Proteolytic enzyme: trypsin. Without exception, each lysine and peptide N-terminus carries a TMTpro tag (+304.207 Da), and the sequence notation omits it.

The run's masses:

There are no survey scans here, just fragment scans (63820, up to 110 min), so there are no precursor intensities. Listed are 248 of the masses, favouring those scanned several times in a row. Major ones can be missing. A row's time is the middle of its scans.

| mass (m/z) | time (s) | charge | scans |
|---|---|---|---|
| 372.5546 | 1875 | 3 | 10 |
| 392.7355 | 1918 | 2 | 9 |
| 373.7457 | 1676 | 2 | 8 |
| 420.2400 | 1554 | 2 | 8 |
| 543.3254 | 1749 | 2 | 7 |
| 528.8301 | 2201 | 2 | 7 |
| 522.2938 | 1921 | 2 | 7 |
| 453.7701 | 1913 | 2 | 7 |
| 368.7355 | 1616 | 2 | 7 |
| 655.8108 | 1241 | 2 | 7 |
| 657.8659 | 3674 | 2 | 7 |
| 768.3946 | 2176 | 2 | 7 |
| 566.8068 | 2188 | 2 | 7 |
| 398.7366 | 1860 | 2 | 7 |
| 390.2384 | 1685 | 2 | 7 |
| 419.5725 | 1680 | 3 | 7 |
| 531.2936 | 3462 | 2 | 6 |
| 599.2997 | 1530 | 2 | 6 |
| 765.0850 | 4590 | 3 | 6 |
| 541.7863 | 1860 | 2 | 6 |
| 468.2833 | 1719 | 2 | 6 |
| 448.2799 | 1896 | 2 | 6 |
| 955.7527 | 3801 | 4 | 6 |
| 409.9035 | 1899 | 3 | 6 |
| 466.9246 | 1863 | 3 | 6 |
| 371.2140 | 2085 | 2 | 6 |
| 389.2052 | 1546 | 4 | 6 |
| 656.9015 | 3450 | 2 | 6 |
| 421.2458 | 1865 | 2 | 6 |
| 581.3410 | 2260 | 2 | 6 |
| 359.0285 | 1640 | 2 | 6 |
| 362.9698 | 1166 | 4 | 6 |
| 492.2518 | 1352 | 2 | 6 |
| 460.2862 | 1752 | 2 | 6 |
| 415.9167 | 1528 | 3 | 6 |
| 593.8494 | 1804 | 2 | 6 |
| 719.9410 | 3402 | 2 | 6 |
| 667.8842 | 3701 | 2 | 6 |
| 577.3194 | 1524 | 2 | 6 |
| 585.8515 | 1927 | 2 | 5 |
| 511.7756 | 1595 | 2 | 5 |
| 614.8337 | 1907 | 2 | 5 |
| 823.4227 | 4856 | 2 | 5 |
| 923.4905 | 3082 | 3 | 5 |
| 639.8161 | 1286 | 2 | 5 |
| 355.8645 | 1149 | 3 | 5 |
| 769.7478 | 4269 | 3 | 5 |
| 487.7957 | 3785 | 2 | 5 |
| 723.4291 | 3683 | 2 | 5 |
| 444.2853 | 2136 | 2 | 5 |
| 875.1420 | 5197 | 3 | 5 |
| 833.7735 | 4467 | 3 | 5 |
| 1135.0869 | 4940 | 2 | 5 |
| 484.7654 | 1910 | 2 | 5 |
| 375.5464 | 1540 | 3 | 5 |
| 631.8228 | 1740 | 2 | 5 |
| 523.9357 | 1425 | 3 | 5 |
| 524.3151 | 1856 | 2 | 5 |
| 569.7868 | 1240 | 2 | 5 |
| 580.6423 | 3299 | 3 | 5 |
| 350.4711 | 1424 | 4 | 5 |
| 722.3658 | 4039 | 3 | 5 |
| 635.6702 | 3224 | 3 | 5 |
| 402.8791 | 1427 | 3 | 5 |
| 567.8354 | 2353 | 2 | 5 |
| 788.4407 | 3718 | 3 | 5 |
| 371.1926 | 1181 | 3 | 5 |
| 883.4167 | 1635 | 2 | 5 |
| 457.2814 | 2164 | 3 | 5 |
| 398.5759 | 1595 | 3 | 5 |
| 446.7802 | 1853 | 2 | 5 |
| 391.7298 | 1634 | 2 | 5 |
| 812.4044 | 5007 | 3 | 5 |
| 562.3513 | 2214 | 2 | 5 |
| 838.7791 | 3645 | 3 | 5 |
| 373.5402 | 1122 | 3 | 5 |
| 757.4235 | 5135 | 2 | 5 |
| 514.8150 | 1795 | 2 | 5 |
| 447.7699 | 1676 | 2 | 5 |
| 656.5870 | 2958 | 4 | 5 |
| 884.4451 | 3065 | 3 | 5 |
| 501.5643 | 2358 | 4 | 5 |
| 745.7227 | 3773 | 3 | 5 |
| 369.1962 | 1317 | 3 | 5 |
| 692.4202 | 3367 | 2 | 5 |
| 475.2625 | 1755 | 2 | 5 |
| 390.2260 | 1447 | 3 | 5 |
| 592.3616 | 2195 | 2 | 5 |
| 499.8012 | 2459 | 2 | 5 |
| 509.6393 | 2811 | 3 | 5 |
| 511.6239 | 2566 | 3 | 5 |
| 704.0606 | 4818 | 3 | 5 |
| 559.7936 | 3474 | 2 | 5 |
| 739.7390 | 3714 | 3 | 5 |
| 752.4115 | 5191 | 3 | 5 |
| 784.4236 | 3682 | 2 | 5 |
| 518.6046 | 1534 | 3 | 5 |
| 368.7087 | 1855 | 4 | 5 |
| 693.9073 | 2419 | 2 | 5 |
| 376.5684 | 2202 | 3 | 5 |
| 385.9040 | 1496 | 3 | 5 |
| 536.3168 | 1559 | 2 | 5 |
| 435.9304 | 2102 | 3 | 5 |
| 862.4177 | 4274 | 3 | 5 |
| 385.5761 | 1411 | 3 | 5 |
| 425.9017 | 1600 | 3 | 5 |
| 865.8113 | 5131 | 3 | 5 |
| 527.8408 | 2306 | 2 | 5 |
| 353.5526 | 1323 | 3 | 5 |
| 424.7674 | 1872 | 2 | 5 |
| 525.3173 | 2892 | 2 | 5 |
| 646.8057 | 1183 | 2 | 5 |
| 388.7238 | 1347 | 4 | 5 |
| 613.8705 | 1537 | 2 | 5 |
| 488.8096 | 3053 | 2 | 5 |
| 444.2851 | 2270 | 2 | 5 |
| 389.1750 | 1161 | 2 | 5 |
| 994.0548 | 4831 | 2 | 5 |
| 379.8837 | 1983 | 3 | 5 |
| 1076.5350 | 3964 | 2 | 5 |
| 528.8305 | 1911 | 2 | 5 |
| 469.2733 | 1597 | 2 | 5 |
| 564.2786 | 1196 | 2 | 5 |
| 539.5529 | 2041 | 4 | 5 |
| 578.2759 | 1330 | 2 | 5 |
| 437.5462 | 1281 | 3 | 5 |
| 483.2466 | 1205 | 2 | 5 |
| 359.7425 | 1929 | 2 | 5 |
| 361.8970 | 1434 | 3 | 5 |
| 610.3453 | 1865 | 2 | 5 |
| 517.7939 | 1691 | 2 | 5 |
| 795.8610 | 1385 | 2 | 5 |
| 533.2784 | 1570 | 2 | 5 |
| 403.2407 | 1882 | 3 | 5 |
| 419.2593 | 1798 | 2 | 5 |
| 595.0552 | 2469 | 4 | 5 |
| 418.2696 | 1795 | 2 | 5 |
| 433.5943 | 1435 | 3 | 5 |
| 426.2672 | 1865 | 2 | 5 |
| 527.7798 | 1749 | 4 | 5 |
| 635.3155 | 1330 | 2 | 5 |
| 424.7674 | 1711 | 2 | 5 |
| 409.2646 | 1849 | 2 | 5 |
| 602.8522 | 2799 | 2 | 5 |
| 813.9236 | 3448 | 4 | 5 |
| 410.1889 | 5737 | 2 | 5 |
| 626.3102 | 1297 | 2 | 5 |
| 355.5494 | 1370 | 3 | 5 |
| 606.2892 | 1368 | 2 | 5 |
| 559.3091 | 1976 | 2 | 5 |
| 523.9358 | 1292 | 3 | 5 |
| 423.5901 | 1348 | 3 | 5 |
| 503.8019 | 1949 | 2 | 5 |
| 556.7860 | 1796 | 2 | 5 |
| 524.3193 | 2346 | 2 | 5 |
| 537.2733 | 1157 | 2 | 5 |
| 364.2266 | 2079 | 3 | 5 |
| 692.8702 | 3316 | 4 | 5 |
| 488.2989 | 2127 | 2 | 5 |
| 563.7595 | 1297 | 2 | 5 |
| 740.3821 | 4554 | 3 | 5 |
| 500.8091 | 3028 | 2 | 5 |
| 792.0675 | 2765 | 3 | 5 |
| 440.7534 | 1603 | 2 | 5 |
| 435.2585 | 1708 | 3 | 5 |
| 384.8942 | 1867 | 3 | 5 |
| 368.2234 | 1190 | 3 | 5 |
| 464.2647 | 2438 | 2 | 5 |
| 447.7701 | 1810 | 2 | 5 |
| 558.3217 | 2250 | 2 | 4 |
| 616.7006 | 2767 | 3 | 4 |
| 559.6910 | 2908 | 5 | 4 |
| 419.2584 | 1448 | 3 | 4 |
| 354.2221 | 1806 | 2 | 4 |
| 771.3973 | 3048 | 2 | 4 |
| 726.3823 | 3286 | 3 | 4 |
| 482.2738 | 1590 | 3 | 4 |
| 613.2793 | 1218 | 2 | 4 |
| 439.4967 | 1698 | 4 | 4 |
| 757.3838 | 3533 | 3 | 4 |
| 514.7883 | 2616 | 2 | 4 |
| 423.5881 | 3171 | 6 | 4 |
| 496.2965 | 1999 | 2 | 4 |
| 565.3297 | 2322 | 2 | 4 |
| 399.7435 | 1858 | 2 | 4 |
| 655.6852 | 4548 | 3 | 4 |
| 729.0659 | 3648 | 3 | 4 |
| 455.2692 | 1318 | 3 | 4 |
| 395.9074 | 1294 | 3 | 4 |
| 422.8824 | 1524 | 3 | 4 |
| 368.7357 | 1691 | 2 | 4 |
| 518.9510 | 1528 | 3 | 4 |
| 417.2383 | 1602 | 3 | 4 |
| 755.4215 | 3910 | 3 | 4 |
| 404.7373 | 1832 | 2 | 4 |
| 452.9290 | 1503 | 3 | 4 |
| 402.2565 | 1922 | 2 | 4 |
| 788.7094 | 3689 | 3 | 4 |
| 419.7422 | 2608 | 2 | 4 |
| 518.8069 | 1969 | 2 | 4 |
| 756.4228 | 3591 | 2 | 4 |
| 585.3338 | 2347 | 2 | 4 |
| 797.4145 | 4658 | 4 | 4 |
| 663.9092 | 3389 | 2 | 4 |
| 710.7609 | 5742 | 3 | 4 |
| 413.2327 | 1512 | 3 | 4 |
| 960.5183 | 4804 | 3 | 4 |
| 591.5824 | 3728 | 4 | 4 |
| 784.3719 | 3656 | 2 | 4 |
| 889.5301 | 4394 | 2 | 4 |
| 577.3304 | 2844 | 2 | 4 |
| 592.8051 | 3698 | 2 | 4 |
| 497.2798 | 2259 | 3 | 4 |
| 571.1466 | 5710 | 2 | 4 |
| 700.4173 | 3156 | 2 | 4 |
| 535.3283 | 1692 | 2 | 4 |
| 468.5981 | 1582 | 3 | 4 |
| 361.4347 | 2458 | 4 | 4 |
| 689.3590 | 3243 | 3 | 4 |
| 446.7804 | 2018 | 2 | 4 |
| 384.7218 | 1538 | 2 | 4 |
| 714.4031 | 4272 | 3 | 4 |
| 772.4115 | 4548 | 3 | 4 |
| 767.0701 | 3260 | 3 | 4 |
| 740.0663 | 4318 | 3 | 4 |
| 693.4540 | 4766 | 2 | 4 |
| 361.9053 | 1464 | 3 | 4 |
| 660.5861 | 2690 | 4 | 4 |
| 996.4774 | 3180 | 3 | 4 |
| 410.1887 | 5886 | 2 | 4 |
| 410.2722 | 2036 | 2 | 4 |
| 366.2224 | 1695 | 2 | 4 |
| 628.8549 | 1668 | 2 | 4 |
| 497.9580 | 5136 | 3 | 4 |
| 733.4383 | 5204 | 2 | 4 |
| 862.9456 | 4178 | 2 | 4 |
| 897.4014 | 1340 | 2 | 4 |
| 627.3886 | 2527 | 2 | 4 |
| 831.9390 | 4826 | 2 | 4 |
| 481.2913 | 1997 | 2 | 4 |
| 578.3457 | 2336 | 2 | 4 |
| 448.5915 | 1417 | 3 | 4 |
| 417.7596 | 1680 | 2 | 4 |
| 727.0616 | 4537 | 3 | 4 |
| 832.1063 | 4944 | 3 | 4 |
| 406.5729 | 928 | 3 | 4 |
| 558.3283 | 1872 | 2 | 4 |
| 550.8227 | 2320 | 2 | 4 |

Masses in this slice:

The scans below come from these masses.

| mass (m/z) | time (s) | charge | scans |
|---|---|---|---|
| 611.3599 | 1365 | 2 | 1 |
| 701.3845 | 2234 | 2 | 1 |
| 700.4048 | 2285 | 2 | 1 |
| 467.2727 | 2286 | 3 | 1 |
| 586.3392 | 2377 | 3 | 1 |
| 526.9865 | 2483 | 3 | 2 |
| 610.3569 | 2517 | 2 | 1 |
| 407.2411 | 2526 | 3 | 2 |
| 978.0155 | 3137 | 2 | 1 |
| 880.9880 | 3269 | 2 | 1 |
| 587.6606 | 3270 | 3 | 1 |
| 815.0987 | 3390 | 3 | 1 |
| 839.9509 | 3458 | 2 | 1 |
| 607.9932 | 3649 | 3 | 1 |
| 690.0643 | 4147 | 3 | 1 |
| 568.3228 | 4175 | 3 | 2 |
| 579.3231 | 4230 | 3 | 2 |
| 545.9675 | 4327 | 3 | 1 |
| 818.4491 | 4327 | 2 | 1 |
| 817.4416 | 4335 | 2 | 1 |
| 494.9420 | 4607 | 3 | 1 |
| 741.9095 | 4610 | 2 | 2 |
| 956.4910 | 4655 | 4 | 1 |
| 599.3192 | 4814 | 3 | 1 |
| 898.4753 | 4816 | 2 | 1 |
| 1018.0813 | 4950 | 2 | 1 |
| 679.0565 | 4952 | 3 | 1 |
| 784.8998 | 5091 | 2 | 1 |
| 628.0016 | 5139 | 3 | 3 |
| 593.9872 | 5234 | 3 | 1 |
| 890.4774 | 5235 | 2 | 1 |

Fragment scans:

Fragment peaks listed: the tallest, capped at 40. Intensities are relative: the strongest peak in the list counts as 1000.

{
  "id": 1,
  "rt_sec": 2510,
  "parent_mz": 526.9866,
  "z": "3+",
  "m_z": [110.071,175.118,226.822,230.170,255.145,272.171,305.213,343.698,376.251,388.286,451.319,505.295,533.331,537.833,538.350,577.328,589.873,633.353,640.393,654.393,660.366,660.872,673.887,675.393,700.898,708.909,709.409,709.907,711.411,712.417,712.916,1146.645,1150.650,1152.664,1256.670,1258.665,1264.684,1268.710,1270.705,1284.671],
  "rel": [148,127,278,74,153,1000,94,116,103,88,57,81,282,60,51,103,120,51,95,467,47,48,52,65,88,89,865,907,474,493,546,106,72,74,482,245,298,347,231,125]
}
Peptide: AEQKLEPR, probability 99%
Peak annotations: {"y2": 272.171, "b6++": 654.393, "b4++": 533.331, "y2-NH3": 255.145, "y1": 175.118, "b5++": 589.873, "b1": 376.251, "tag ion": 305.213, "b2": 505.295, "y6++": 537.833, "b3": 633.353}

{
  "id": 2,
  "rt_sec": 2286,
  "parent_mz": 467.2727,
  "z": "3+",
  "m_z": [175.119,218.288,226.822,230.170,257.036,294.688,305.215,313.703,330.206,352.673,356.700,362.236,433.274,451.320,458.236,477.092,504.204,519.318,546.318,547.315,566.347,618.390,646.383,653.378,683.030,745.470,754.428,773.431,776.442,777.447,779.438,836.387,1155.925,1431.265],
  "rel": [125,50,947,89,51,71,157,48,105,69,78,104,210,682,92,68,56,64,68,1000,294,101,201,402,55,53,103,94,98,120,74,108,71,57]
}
Peptide: GANVTSDK, probability 99%
Peak annotations: {"b3": 547.315, "y1": 451.320, "y3": 653.378, "y2": 566.347, "b2": 433.274, "b4": 646.383, "tag ion": 305.215, "b1": 362.236, "y4": 754.428, "a4": 618.390, "a3": 519.318}

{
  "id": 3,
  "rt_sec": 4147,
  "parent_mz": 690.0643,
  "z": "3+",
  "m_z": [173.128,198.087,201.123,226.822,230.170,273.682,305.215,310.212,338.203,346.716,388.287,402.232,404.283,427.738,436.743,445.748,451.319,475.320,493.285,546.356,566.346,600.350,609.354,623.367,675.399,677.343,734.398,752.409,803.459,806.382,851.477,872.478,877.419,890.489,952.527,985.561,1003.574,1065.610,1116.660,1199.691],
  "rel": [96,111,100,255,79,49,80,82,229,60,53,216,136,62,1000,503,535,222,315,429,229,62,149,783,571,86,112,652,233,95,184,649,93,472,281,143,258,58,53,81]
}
Peptide: VAAEQSLITVEGDK, probability 99%
Peak annotations: {"y3": 623.367, "y4": 752.409, "b6-H2O": 872.478, "b4": 675.399, "y1": 451.319, "b6": 890.489, "b3": 546.356, "y6": 952.527, "b7": 1003.574, "b5": 803.459, "y2": 566.346, "b2": 475.320, "y5": 851.477, "b7-H2O": 985.561, "b1": 404.283, "y4-H2O": 734.398, "int. SL": 201.123, "int. SL-CO": 173.128, "b9-H2O": 1199.691, "tag ion": 305.215, "y7": 1065.610, "b8": 1116.660}

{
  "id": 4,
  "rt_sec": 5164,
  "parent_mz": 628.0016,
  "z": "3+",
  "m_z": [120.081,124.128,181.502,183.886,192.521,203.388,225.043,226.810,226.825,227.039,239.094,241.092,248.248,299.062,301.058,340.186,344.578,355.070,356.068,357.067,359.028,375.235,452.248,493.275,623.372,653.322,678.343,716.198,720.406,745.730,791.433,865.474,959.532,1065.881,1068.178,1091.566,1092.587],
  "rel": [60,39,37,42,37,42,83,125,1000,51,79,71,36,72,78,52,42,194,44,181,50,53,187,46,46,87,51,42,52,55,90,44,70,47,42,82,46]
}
Peptide: M[+15.9949]PELPELVYDSLR, probability 50% / M[+15.9949]PEIPELVYDSLR, probability 50%
Mass alone cannot separate the I and L versions.
Peak annotations, taking the likeliest candidate: {"b1": 452.248, "b4": 791.433, "y5": 653.322, "y9": 1091.566, "y3": 375.235, "b3": 678.343, "y7": 865.474}

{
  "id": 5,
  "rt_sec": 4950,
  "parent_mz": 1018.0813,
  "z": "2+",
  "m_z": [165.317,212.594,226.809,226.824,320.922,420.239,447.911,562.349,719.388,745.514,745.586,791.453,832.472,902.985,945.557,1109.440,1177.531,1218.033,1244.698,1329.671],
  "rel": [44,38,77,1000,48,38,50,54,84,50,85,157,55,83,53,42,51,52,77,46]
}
Peptide: DGIELLGLEPENK, probability 90%
Peak annotations: {"y4": 791.453, "b4": 719.388, "b9": 1244.698, "b5": 832.472, "a3": 562.349, "b6": 945.557, "b1": 420.239}

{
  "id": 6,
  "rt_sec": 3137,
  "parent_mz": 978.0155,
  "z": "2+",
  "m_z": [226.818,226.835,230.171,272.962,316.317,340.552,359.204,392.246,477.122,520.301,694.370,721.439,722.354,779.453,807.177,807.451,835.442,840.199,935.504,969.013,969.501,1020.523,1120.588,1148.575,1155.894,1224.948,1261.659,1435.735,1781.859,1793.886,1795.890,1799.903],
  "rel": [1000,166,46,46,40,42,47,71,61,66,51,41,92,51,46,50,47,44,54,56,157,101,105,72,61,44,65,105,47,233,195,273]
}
Peptide: SQSSLQGQIGTQNFR, probability 60% / SQSSLQGQLGTQNFR, probability 35%
Mass alone cannot separate the I and L versions.
Peak annotations, taking the likeliest candidate: {"precursor-NH3++": 969.501, "b8": 1120.588, "y13": 1435.735, "y9": 1020.523, "y6": 722.354, "y10": 1148.575, "b1": 392.246, "b2": 520.301, "y11": 1261.659, "precursor-H2O++": 969.013, "b6": 935.504, "b4": 694.370, "a5": 779.453, "b5": 807.451, "y7": 835.442}

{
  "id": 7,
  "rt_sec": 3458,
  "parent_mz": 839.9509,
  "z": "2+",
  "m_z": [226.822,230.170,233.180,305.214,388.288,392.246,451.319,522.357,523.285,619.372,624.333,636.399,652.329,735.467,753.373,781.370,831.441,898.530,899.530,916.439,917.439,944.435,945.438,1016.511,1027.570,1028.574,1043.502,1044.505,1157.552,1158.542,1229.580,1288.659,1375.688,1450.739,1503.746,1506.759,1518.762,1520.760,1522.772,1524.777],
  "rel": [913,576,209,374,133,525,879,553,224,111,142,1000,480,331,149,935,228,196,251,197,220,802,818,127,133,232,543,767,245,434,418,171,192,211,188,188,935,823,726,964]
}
Peptide: SMEEYVNAK, probability 99%
Peak annotations: {"y3": 636.399, "b4": 781.370, "y1": 451.319, "b5 isotope": 945.438, "b5": 944.435, "y2": 522.357, "b6": 1043.502, "b1": 392.246, "b3": 652.329, "tag ion": 305.214, "y4": 735.467, "b7": 1157.552, "precursor-NH3++": 831.441, "b2": 523.285, "a5 isotope": 917.439, "a5": 916.439, "y5": 898.530, "a4": 753.373, "a3": 624.333, "y6": 1027.570, "y3-NH3": 619.372}

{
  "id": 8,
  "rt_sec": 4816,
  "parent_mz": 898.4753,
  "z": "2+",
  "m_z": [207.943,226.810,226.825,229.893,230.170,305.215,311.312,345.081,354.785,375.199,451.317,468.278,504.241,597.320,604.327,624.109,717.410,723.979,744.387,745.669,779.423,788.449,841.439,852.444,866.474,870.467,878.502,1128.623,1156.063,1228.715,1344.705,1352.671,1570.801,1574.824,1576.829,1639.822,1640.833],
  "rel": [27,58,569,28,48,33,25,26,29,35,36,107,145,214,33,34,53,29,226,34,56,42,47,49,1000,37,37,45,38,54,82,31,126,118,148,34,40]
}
Peptide: M[+15.9949]SEIAIVLDEAER, probability 90%
Peak annotations: {"precursor-CH4SO++": 866.474, "y4": 504.241, "y12": 1344.705, "b9-CH4SO": 1228.715, "b4-CH4SO": 717.410, "b5": 852.444, "y10": 1128.623, "b5-CH4SO": 788.449, "y3": 375.199, "b3-CH4SO": 604.327, "tag ion": 305.215}

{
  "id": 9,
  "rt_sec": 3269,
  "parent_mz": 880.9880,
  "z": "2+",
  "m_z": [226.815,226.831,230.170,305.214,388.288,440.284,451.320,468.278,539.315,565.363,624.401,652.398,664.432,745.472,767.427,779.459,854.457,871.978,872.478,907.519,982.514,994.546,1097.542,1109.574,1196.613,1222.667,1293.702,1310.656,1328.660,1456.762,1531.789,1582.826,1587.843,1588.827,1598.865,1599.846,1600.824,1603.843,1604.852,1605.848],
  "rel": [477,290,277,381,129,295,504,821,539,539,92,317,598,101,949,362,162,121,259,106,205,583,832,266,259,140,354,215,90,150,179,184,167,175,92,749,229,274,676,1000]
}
Peptide: YALDSQDVNK, probability 99%
Peak annotations: {"b4": 767.427, "b7": 1097.542, "b1": 468.278, "y3": 664.432, "y6": 994.546, "b2": 539.315, "y2": 565.363, "y1": 451.320, "tag ion": 305.214, "y4": 779.459, "y9": 1293.702, "b3": 652.398, "a1": 440.284, "y7": 1109.574, "precursor-NH3++": 872.478, "b8": 1196.613, "b9": 1310.656, "b6": 982.514, "b5": 854.457, "y8": 1222.667, "precursor-H2O++": 871.978, "y5": 907.519, "a3": 624.401}

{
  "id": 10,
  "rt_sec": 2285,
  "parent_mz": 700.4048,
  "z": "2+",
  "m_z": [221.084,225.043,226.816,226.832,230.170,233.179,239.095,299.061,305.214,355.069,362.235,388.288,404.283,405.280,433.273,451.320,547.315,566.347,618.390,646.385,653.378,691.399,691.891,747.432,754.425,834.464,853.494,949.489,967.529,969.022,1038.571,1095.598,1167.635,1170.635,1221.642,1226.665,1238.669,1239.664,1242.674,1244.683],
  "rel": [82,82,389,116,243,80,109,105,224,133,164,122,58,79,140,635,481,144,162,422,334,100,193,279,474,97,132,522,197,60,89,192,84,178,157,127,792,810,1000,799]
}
The same neutral mass as scan 2, in a different charge state and at about the same time. The peaks in common include scan 2's b1, b2, b3, b4, y1, y2, y3 and y4.
Peptide: GANVTSDK, probability 99%
Peak annotations: {"y1": 451.320, "b7": 949.489, "b3": 547.315, "y4": 754.425, "b4": 646.385, "y3": 653.378, "b5": 747.432, "tag ion": 305.214, "y6": 967.529, "precursor-NH3++": 691.891, "b1": 362.235, "a4": 618.390, "y2": 566.347, "b2": 433.273, "y5": 853.494, "precursor-H2O++": 691.399, "b6": 834.464, "y7": 1038.571, "a2": 405.280}

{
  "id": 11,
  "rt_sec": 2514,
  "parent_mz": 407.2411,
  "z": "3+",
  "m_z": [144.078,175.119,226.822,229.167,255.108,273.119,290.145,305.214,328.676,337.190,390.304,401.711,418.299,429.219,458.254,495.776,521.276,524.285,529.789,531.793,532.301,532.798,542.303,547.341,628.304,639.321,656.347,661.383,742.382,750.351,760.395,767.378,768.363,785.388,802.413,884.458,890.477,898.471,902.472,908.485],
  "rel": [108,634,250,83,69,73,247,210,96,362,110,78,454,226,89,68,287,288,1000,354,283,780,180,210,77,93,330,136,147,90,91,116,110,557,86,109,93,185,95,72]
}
Peptide: LENLRDR, probability 98%
Peak annotations: {"y1": 175.119, "y6-NH3": 785.388, "b1": 418.299, "y5++": 337.190, "y5-NH3": 656.347, "y2": 290.145, "y3-NH3": 429.219, "b2": 547.341, "tag ion": 305.214, "y4-NH3": 542.303, "b3": 661.383, "a1": 390.304, "y5-NH3++": 328.676, "y6": 802.413, "y6++": 401.711, "y2-NH3": 273.119}

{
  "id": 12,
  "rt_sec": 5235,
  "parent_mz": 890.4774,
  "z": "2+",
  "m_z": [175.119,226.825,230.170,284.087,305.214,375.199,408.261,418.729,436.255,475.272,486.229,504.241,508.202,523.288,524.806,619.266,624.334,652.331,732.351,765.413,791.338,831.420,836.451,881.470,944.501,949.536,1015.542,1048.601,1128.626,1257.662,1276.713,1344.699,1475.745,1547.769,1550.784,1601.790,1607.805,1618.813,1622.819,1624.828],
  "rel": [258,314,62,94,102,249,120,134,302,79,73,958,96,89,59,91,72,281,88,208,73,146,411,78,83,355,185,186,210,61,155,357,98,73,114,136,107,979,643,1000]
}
Compared with scan 8, this peptide measures about 16.00 Da lighter. Recurring here: scan 8's y3, y4, y10 and y12. Moved by the same mass: that scan's b5 to 836.451.
Peptide: MSEIAIVLDEAER, probability 99%
Peak annotations: {"y4": 504.241, "b5": 836.451, "y12": 1344.699, "b6": 949.536, "b1": 436.255, "b3": 652.331, "y1": 175.119, "y3": 375.199, "y10": 1128.626, "b4": 765.413, "b7": 1048.601, "y9": 1015.542, "b9": 1276.713, "y7": 831.420, "a1": 408.261, "tag ion": 305.214, "y5": 619.266, "b2": 523.288, "y6": 732.351, "y8": 944.501, "precursor-H2O++": 881.470, "y4-H2O": 486.229, "a3": 624.334, "y11": 1257.662}

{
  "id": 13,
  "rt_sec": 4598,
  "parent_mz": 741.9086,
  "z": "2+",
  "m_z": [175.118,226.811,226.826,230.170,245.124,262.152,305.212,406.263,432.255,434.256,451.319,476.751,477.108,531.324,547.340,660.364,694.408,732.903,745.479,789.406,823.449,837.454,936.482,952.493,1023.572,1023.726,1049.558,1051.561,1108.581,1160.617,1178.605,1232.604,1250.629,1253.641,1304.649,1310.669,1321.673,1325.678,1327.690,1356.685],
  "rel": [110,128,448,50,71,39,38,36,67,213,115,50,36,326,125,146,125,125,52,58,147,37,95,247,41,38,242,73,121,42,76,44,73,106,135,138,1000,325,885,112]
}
Peptide: ELFEEVGLSR, probability 99%
Peak annotations: {"y5": 531.324, "b5": 952.493, "y9": 1049.558, "b1": 434.256, "b4": 823.449, "y6": 660.364, "b2": 547.340, "b3": 694.408, "precursor-H2O++": 732.903, "b7": 1108.581, "y1": 175.118, "y8": 936.482, "b6": 1051.561, "y2-NH3": 245.124, "y4": 432.255, "y7": 789.406, "a6": 1023.572, "y2": 262.152, "tag ion": 305.212, "a1": 406.263}

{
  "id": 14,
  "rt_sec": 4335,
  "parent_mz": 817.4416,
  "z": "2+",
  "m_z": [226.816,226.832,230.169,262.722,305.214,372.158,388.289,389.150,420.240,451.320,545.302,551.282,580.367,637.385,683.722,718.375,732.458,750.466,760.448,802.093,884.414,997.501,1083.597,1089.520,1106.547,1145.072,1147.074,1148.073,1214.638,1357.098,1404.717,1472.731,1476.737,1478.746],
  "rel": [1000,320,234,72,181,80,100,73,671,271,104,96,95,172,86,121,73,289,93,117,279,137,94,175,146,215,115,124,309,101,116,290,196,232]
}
Peptide: N[+0.9840]MAFDLGEK, probability 99%
Peak annotations: {"b1": 420.240, "y8": 1214.638, "y4": 750.466, "b5": 884.414, "y1": 451.320, "tag ion": 305.214, "y3": 637.385, "b6": 997.501, "b2": 551.282, "y2": 580.367, "y7": 1083.597, "y4-H2O": 732.458}

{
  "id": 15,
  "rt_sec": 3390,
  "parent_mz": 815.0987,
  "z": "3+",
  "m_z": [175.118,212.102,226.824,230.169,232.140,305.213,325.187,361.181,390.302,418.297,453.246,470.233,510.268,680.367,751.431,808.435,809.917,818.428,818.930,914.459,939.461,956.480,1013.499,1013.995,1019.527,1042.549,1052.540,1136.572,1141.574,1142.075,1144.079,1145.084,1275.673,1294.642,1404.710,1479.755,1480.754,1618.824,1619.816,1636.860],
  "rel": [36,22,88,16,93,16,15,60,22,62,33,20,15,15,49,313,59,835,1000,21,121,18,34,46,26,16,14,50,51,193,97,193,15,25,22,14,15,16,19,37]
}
Peptide: LSSTDPNLQNIPVRNEEGR, probability 90%
Peak annotations: {"y14++ isotope": 818.930, "y14++": 818.428, "b5": 808.435, "y8-NH3": 939.461, "y2": 232.140, "b1": 418.297, "y3": 361.181, "y14-NH3++": 809.917, "y18++ isotope": 1013.995, "y1": 175.118, "y18++": 1013.499, "int. PNLQ": 453.246, "b7": 1019.527, "y11-NH3": 1294.642, "a1": 390.302, "int. PN": 212.102, "y8-NH3++": 470.233, "y14-NH3 isotope": 1619.816, "y8": 956.480, "tag ion": 305.213, "y14-NH3": 1618.824, "int. PNL": 325.187, "int. PNLQNI": 680.367, "y9-NH3": 1052.540}

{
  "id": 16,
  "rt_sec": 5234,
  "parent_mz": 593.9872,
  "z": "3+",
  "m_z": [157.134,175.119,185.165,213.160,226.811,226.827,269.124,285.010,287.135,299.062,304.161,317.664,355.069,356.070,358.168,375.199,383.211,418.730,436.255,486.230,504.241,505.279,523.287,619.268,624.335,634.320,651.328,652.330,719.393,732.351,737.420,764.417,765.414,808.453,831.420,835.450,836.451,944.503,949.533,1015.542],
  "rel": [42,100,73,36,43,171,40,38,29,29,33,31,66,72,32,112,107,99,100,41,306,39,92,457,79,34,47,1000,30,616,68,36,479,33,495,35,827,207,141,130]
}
The same neutral mass as scan 12, at another charge and at about the same time. Shared peaks include that scan's y1, y3, y4, y5, y6, y7, y8 and y9.
Peptide: MSEIAIVLDEAER, probability 99%
Peak annotations: {"b3": 652.330, "b5": 836.451, "y6": 732.351, "y7": 831.420, "b4": 765.414, "y5": 619.268, "y4": 504.241, "y8": 944.503, "b6": 949.533, "y9": 1015.542, "y3": 375.199, "y1": 175.119, "b1": 436.255, "b2": 523.287, "a3": 624.335, "int. IV-CO": 185.165, "a4": 737.420, "y4-H2O": 486.230, "b2-H2O": 505.279, "int. IV": 213.160, "b3-H2O": 634.320, "a5": 808.453, "y2": 304.161, "y3-NH3": 358.168, "y2-NH3": 287.135}

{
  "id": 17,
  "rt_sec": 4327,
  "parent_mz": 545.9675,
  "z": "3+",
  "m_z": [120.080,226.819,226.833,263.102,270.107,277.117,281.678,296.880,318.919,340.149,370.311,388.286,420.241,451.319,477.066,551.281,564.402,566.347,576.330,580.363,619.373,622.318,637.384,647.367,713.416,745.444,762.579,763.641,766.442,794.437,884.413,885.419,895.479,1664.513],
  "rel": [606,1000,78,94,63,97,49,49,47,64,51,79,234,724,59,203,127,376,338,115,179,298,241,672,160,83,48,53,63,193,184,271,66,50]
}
Peptide: DVGAFEFDK, probability 99%
Peak annotations: {"y1": 451.319, "b4": 647.367, "imm. F": 120.080, "y2": 566.347, "b3": 576.330, "b1": 420.241, "b5": 794.437, "a4": 619.373, "y3": 713.416, "int. FE": 277.117, "int. FD": 263.102, "a5": 766.442}

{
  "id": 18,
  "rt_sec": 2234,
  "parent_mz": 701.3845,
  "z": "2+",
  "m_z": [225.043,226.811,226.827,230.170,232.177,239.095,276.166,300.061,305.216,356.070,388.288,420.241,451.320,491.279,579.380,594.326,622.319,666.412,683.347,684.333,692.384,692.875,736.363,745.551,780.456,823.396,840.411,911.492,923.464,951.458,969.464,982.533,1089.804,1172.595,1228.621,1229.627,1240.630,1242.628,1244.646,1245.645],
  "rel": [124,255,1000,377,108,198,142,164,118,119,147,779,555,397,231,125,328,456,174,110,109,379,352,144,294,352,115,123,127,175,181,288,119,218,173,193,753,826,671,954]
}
Peptide: DAMNSQK, probability 99%
Peak annotations: {"b1": 420.241, "y1": 451.320, "y3": 666.412, "b2": 491.279, "precursor-NH3++": 692.875, "b5": 823.396, "b4": 736.363, "b3": 622.319, "y4": 780.456, "y6": 982.533, "y2": 579.380, "b6": 951.458, "a6": 923.464, "a3": 594.326, "y5": 911.492, "tag ion": 305.216, "precursor-H2O++": 692.384}

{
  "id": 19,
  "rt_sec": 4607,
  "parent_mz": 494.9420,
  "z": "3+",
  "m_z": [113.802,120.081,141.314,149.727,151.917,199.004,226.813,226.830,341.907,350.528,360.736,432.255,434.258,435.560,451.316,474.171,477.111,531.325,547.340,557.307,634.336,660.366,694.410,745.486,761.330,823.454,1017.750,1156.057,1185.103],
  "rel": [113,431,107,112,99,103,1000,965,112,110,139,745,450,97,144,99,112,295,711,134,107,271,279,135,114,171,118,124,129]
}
Same neutral mass as scan 13, at another charge and at about the same time. Shared peaks include that scan's b1, b2, b3, b4, y4, y5 and y6.
Peptide: ELFEEVGLSR, probability 99%
Peak annotations: {"y4": 432.255, "b2": 547.340, "b1": 434.258, "imm. F": 120.081, "y5": 531.325, "b3": 694.410, "y6": 660.366, "b4": 823.454, "y9+++": 350.528}

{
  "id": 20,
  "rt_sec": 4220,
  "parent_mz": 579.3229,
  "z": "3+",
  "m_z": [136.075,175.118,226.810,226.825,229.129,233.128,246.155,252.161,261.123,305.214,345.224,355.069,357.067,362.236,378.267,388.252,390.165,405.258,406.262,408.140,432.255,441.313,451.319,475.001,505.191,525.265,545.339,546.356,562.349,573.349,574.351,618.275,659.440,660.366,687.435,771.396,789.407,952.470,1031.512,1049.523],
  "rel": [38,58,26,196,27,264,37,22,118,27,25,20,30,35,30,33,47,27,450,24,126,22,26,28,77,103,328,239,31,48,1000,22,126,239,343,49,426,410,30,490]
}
Peptide: TPAIPYEDLSVAR, probability 99%
Peak annotations: {"b3": 574.351, "y9": 1049.523, "b1": 406.262, "y7": 789.407, "y8": 952.470, "b4": 687.435, "y5": 545.339, "int. PY-CO": 233.128, "a3": 546.356, "y6": 660.366, "y4": 432.255, "a4": 659.440, "int. PY": 261.123, "y9++": 525.265, "int. PYED": 505.191, "y1": 175.118, "y7-H2O": 771.396, "int. PYE": 390.165, "imm. Y": 136.075, "y2": 246.155, "y9-H2O": 1031.512, "a1": 378.267, "y2-NH3": 229.129, "tag ion": 305.214, "y3": 345.224, "int. YED": 408.140, "int. PYEDL": 618.275}

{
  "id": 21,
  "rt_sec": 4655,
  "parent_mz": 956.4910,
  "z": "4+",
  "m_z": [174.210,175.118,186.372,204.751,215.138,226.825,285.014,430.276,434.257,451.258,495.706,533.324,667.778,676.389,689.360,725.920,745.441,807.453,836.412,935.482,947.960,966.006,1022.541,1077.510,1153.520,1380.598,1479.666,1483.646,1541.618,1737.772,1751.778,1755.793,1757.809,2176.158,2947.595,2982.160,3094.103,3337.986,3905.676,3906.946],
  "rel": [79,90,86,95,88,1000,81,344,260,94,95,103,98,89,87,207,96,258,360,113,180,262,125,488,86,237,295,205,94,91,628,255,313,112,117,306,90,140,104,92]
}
Peptide: no peptide assigned

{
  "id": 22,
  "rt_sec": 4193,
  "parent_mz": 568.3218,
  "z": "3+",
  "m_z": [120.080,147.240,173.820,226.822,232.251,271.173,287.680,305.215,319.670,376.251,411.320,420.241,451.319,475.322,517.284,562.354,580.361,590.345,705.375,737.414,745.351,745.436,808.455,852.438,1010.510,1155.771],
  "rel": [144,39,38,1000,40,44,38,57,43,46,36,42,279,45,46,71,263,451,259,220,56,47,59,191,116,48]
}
Peptide: AVDFASDIEK, probability 99%
Peak annotations: {"b3": 590.345, "y1": 451.319, "y2": 580.361, "b4": 737.414, "imm. F": 120.080, "b7": 1010.510, "a3": 562.354, "b5": 808.455, "tag ion": 305.215, "b1": 376.251, "b2": 475.322}

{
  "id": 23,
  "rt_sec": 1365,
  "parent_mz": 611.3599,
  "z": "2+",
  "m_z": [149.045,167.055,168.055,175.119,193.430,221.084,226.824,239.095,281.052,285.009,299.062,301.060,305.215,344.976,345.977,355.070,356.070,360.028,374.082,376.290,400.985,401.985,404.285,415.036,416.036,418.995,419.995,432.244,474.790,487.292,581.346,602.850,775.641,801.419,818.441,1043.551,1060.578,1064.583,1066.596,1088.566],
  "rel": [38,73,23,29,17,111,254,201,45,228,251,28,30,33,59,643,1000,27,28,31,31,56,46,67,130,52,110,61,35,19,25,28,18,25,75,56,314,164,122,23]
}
Peptide: no peptide assigned

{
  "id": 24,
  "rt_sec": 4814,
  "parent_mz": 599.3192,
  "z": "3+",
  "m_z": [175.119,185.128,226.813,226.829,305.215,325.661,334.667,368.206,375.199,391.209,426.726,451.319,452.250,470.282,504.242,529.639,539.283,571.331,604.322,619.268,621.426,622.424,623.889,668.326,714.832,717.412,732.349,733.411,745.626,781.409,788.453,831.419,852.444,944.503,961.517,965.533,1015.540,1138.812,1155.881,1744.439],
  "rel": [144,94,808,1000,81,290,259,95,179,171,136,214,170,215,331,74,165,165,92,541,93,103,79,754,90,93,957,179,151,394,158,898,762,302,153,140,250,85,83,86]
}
Same neutral mass as scan 8, at another charge and at about the same time. The peaks in common include scan 8's b5, y3 and y4.
Peptide: M[+15.9949]SEIAIVLDEAER, probability 99%
Peak annotations: {"y6": 732.349, "y7": 831.419, "b5": 852.444, "b3": 668.326, "y5": 619.268, "b4": 781.409, "y4": 504.242, "y8": 944.503, "y9": 1015.540, "y3": 375.199, "b1": 452.250, "b2": 539.283, "b5-CH4SO": 788.453, "y1": 175.119, "b6": 965.533, "int. IA": 185.128, "b4-CH4SO": 717.412, "b3-CH4SO": 604.322, "tag ion": 305.215}

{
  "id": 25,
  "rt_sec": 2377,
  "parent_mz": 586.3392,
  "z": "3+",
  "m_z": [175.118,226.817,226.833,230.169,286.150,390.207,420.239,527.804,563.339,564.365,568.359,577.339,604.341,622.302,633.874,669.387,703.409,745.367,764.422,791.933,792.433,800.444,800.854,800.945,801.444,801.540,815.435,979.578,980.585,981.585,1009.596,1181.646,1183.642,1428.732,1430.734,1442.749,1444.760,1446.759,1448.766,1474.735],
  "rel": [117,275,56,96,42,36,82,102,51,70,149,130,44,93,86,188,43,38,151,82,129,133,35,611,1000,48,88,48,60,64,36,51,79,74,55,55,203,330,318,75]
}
Peptide: DSDKVITSQR, probability 99%
Peak annotations: {"y9++": 669.387, "y7++": 568.359, "b5++": 577.339, "y1": 175.118, "b4++": 527.804, "b3": 622.302, "b6++": 633.874, "b1": 420.239, "y5": 604.341, "y6": 703.409, "y2-NH3": 286.150, "y3": 390.207}

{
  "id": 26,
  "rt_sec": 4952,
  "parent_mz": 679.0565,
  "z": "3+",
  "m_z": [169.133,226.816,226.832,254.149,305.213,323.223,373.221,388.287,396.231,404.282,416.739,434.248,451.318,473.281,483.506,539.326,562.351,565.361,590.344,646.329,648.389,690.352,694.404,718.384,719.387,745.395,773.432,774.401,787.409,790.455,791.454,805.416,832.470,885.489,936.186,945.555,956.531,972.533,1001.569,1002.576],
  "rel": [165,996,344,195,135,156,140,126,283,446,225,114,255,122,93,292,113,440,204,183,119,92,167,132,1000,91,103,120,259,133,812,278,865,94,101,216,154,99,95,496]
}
Same neutral mass as scan 5, in a different charge state and at about the same time. Recurring here: scan 5's b4, b5, b6 and y4.
Peptide: DGIELLGLEPENK, probability 99%
Peak annotations: {"b4": 719.387, "b5": 832.470, "y4": 791.454, "b7": 1002.576, "y2": 565.361, "y4++": 396.231, "y1": 451.318, "b6": 945.555, "b3": 590.344, "y3": 694.404, "tag ion": 305.213, "a3": 562.351}

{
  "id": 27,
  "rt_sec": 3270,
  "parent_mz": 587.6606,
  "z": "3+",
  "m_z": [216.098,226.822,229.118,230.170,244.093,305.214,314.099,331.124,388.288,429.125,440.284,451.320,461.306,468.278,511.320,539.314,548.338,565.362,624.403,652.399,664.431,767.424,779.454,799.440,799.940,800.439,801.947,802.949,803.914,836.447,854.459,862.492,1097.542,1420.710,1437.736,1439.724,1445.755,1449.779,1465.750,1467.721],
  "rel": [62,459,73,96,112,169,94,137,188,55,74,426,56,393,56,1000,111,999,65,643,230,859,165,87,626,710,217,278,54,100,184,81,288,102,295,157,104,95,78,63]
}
The same neutral mass as scan 9, in a different charge state and at about the same time. The peaks in common include scan 9's b3, b4, b5, b7, y1, y2, y3 and y4.
Peptide: YALDSQDVNK, probability 99%
Peak annotations: {"b2": 539.314, "y2": 565.362, "b4": 767.424, "b3": 652.399, "y1": 451.320, "b1": 468.278, "b7": 1097.542, "y3": 664.431, "b5": 854.459, "tag ion": 305.214, "y4": 779.454, "int. DSQ": 331.124, "int. QD": 244.093, "y2-NH3": 548.338, "b5-H2O": 836.447, "a1": 440.284, "int. LD": 229.118, "a3": 624.403, "int. SQ": 216.098, "a2": 511.320}

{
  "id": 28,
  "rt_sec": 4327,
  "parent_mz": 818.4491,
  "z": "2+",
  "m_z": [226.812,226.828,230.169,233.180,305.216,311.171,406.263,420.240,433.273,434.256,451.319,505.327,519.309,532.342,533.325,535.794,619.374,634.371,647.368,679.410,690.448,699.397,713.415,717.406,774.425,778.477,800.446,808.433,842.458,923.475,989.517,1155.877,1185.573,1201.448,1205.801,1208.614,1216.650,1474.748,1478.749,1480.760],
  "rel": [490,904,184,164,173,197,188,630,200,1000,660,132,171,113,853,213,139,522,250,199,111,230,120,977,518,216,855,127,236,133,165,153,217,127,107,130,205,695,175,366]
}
The same neutral mass as scan 17, at another charge and at about the same time. Recurring here: that scan's b1, b4, y1 and y3.
Peptide: DVGAFEFDK, probability 99%
Peak annotations: {"y1": 451.319, "b1": 420.240, "b4": 647.368, "y4": 842.458, "b8": 1185.573, "y8": 1216.650, "tag ion": 305.216, "b2": 519.309, "y5": 989.517, "a4": 619.374, "b6": 923.475, "y3": 713.415}

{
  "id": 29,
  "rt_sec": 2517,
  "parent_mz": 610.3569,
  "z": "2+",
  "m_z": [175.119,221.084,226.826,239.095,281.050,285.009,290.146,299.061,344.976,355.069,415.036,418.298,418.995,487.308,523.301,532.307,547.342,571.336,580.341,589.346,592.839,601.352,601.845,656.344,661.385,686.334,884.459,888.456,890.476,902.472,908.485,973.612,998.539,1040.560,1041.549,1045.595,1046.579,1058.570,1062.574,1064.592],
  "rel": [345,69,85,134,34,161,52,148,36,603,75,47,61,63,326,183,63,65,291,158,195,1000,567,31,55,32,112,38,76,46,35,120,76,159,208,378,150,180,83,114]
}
Same neutral mass as scan 11, in a different charge state and at about the same time. Shared peaks include that scan's b1, b2, b3, y1 and y2.
Peptide: LENLRDR, probability 95%
Peak annotations: {"precursor-H2O++": 601.352, "precursor-NH3++": 601.845, "b6": 1045.595, "y1": 175.119, "b6++": 523.301, "b2": 547.342, "b3": 661.385, "y2": 290.146, "b1": 418.298, "y5-NH3": 656.344}

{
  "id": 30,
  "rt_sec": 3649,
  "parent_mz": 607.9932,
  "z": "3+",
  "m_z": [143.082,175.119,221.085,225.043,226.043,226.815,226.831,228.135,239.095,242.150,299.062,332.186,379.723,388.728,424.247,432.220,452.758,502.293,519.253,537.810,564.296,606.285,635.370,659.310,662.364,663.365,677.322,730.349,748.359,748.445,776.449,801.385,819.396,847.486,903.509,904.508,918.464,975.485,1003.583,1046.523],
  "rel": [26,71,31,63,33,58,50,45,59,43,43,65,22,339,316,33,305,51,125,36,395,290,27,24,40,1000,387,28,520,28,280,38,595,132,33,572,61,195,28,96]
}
Peptide: SGDVLAGVAAASSQER, probability 99%
Peak annotations: {"b4": 663.365, "y8": 819.396, "b7": 904.508, "y7": 748.359, "b3": 564.296, "y6": 677.322, "y5": 606.285, "b5": 776.449, "y10": 975.485, "b6": 847.486, "y4": 519.253, "y11": 1046.523, "y1": 175.119, "y9": 918.464, "int. AGV": 228.135, "int. LAG": 242.150, "y8-H2O": 801.385, "y3": 432.220, "y7-H2O": 730.349, "b8": 1003.583, "a4": 635.370, "int. AA": 143.082, "y6-H2O": 659.310}

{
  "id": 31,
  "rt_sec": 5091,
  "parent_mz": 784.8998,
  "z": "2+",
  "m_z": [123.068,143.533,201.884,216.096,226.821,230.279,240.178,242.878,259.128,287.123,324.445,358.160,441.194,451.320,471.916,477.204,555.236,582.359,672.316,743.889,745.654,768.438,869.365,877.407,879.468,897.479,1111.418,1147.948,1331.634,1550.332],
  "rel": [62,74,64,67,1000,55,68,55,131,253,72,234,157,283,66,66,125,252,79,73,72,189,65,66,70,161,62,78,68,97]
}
Peptide: no peptide assigned

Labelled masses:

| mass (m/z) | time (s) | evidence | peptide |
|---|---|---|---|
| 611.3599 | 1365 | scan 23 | unassigned |
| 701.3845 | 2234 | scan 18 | DAMNSQK |
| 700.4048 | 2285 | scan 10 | GANVTSDK |
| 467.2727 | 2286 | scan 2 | GANVTSDK |
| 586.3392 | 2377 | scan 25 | DSDKVITSQR |
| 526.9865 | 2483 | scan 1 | AEQKLEPR |
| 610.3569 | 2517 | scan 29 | LENLRDR |
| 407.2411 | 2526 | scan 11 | LENLRDR |
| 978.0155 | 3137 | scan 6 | SQSSLQGQIGTQNFR (I or L uncertain) |
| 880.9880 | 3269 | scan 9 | YALDSQDVNK |
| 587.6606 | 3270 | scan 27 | YALDSQDVNK |
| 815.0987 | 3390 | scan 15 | LSSTDPNLQNIPVRNEEGR |
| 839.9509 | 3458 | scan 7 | SMEEYVNAK |
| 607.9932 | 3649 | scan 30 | SGDVLAGVAAASSQER |
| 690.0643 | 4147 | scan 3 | VAAEQSLITVEGDK |
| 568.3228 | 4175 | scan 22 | AVDFASDIEK |
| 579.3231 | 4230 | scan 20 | TPAIPYEDLSVAR |
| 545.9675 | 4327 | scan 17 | DVGAFEFDK |
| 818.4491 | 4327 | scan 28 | DVGAFEFDK |
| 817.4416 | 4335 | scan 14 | N[+0.9840]MAFDLGEK |
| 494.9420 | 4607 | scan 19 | ELFEEVGLSR |
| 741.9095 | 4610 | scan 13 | ELFEEVGLSR |
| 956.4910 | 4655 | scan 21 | unassigned |
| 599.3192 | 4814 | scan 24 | M[+15.9949]SEIAIVLDEAER |
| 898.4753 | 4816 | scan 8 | M[+15.9949]SEIAIVLDEAER |
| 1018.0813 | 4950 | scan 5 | DGIELLGLEPENK |
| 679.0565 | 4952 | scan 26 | DGIELLGLEPENK |
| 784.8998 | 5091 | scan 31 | unassigned |
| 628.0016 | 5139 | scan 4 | M[+15.9949]PELPELVYDSLR (I or L uncertain) |
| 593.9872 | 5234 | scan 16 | MSEIAIVLDEAER |
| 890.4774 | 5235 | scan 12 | MSEIAIVLDEAER |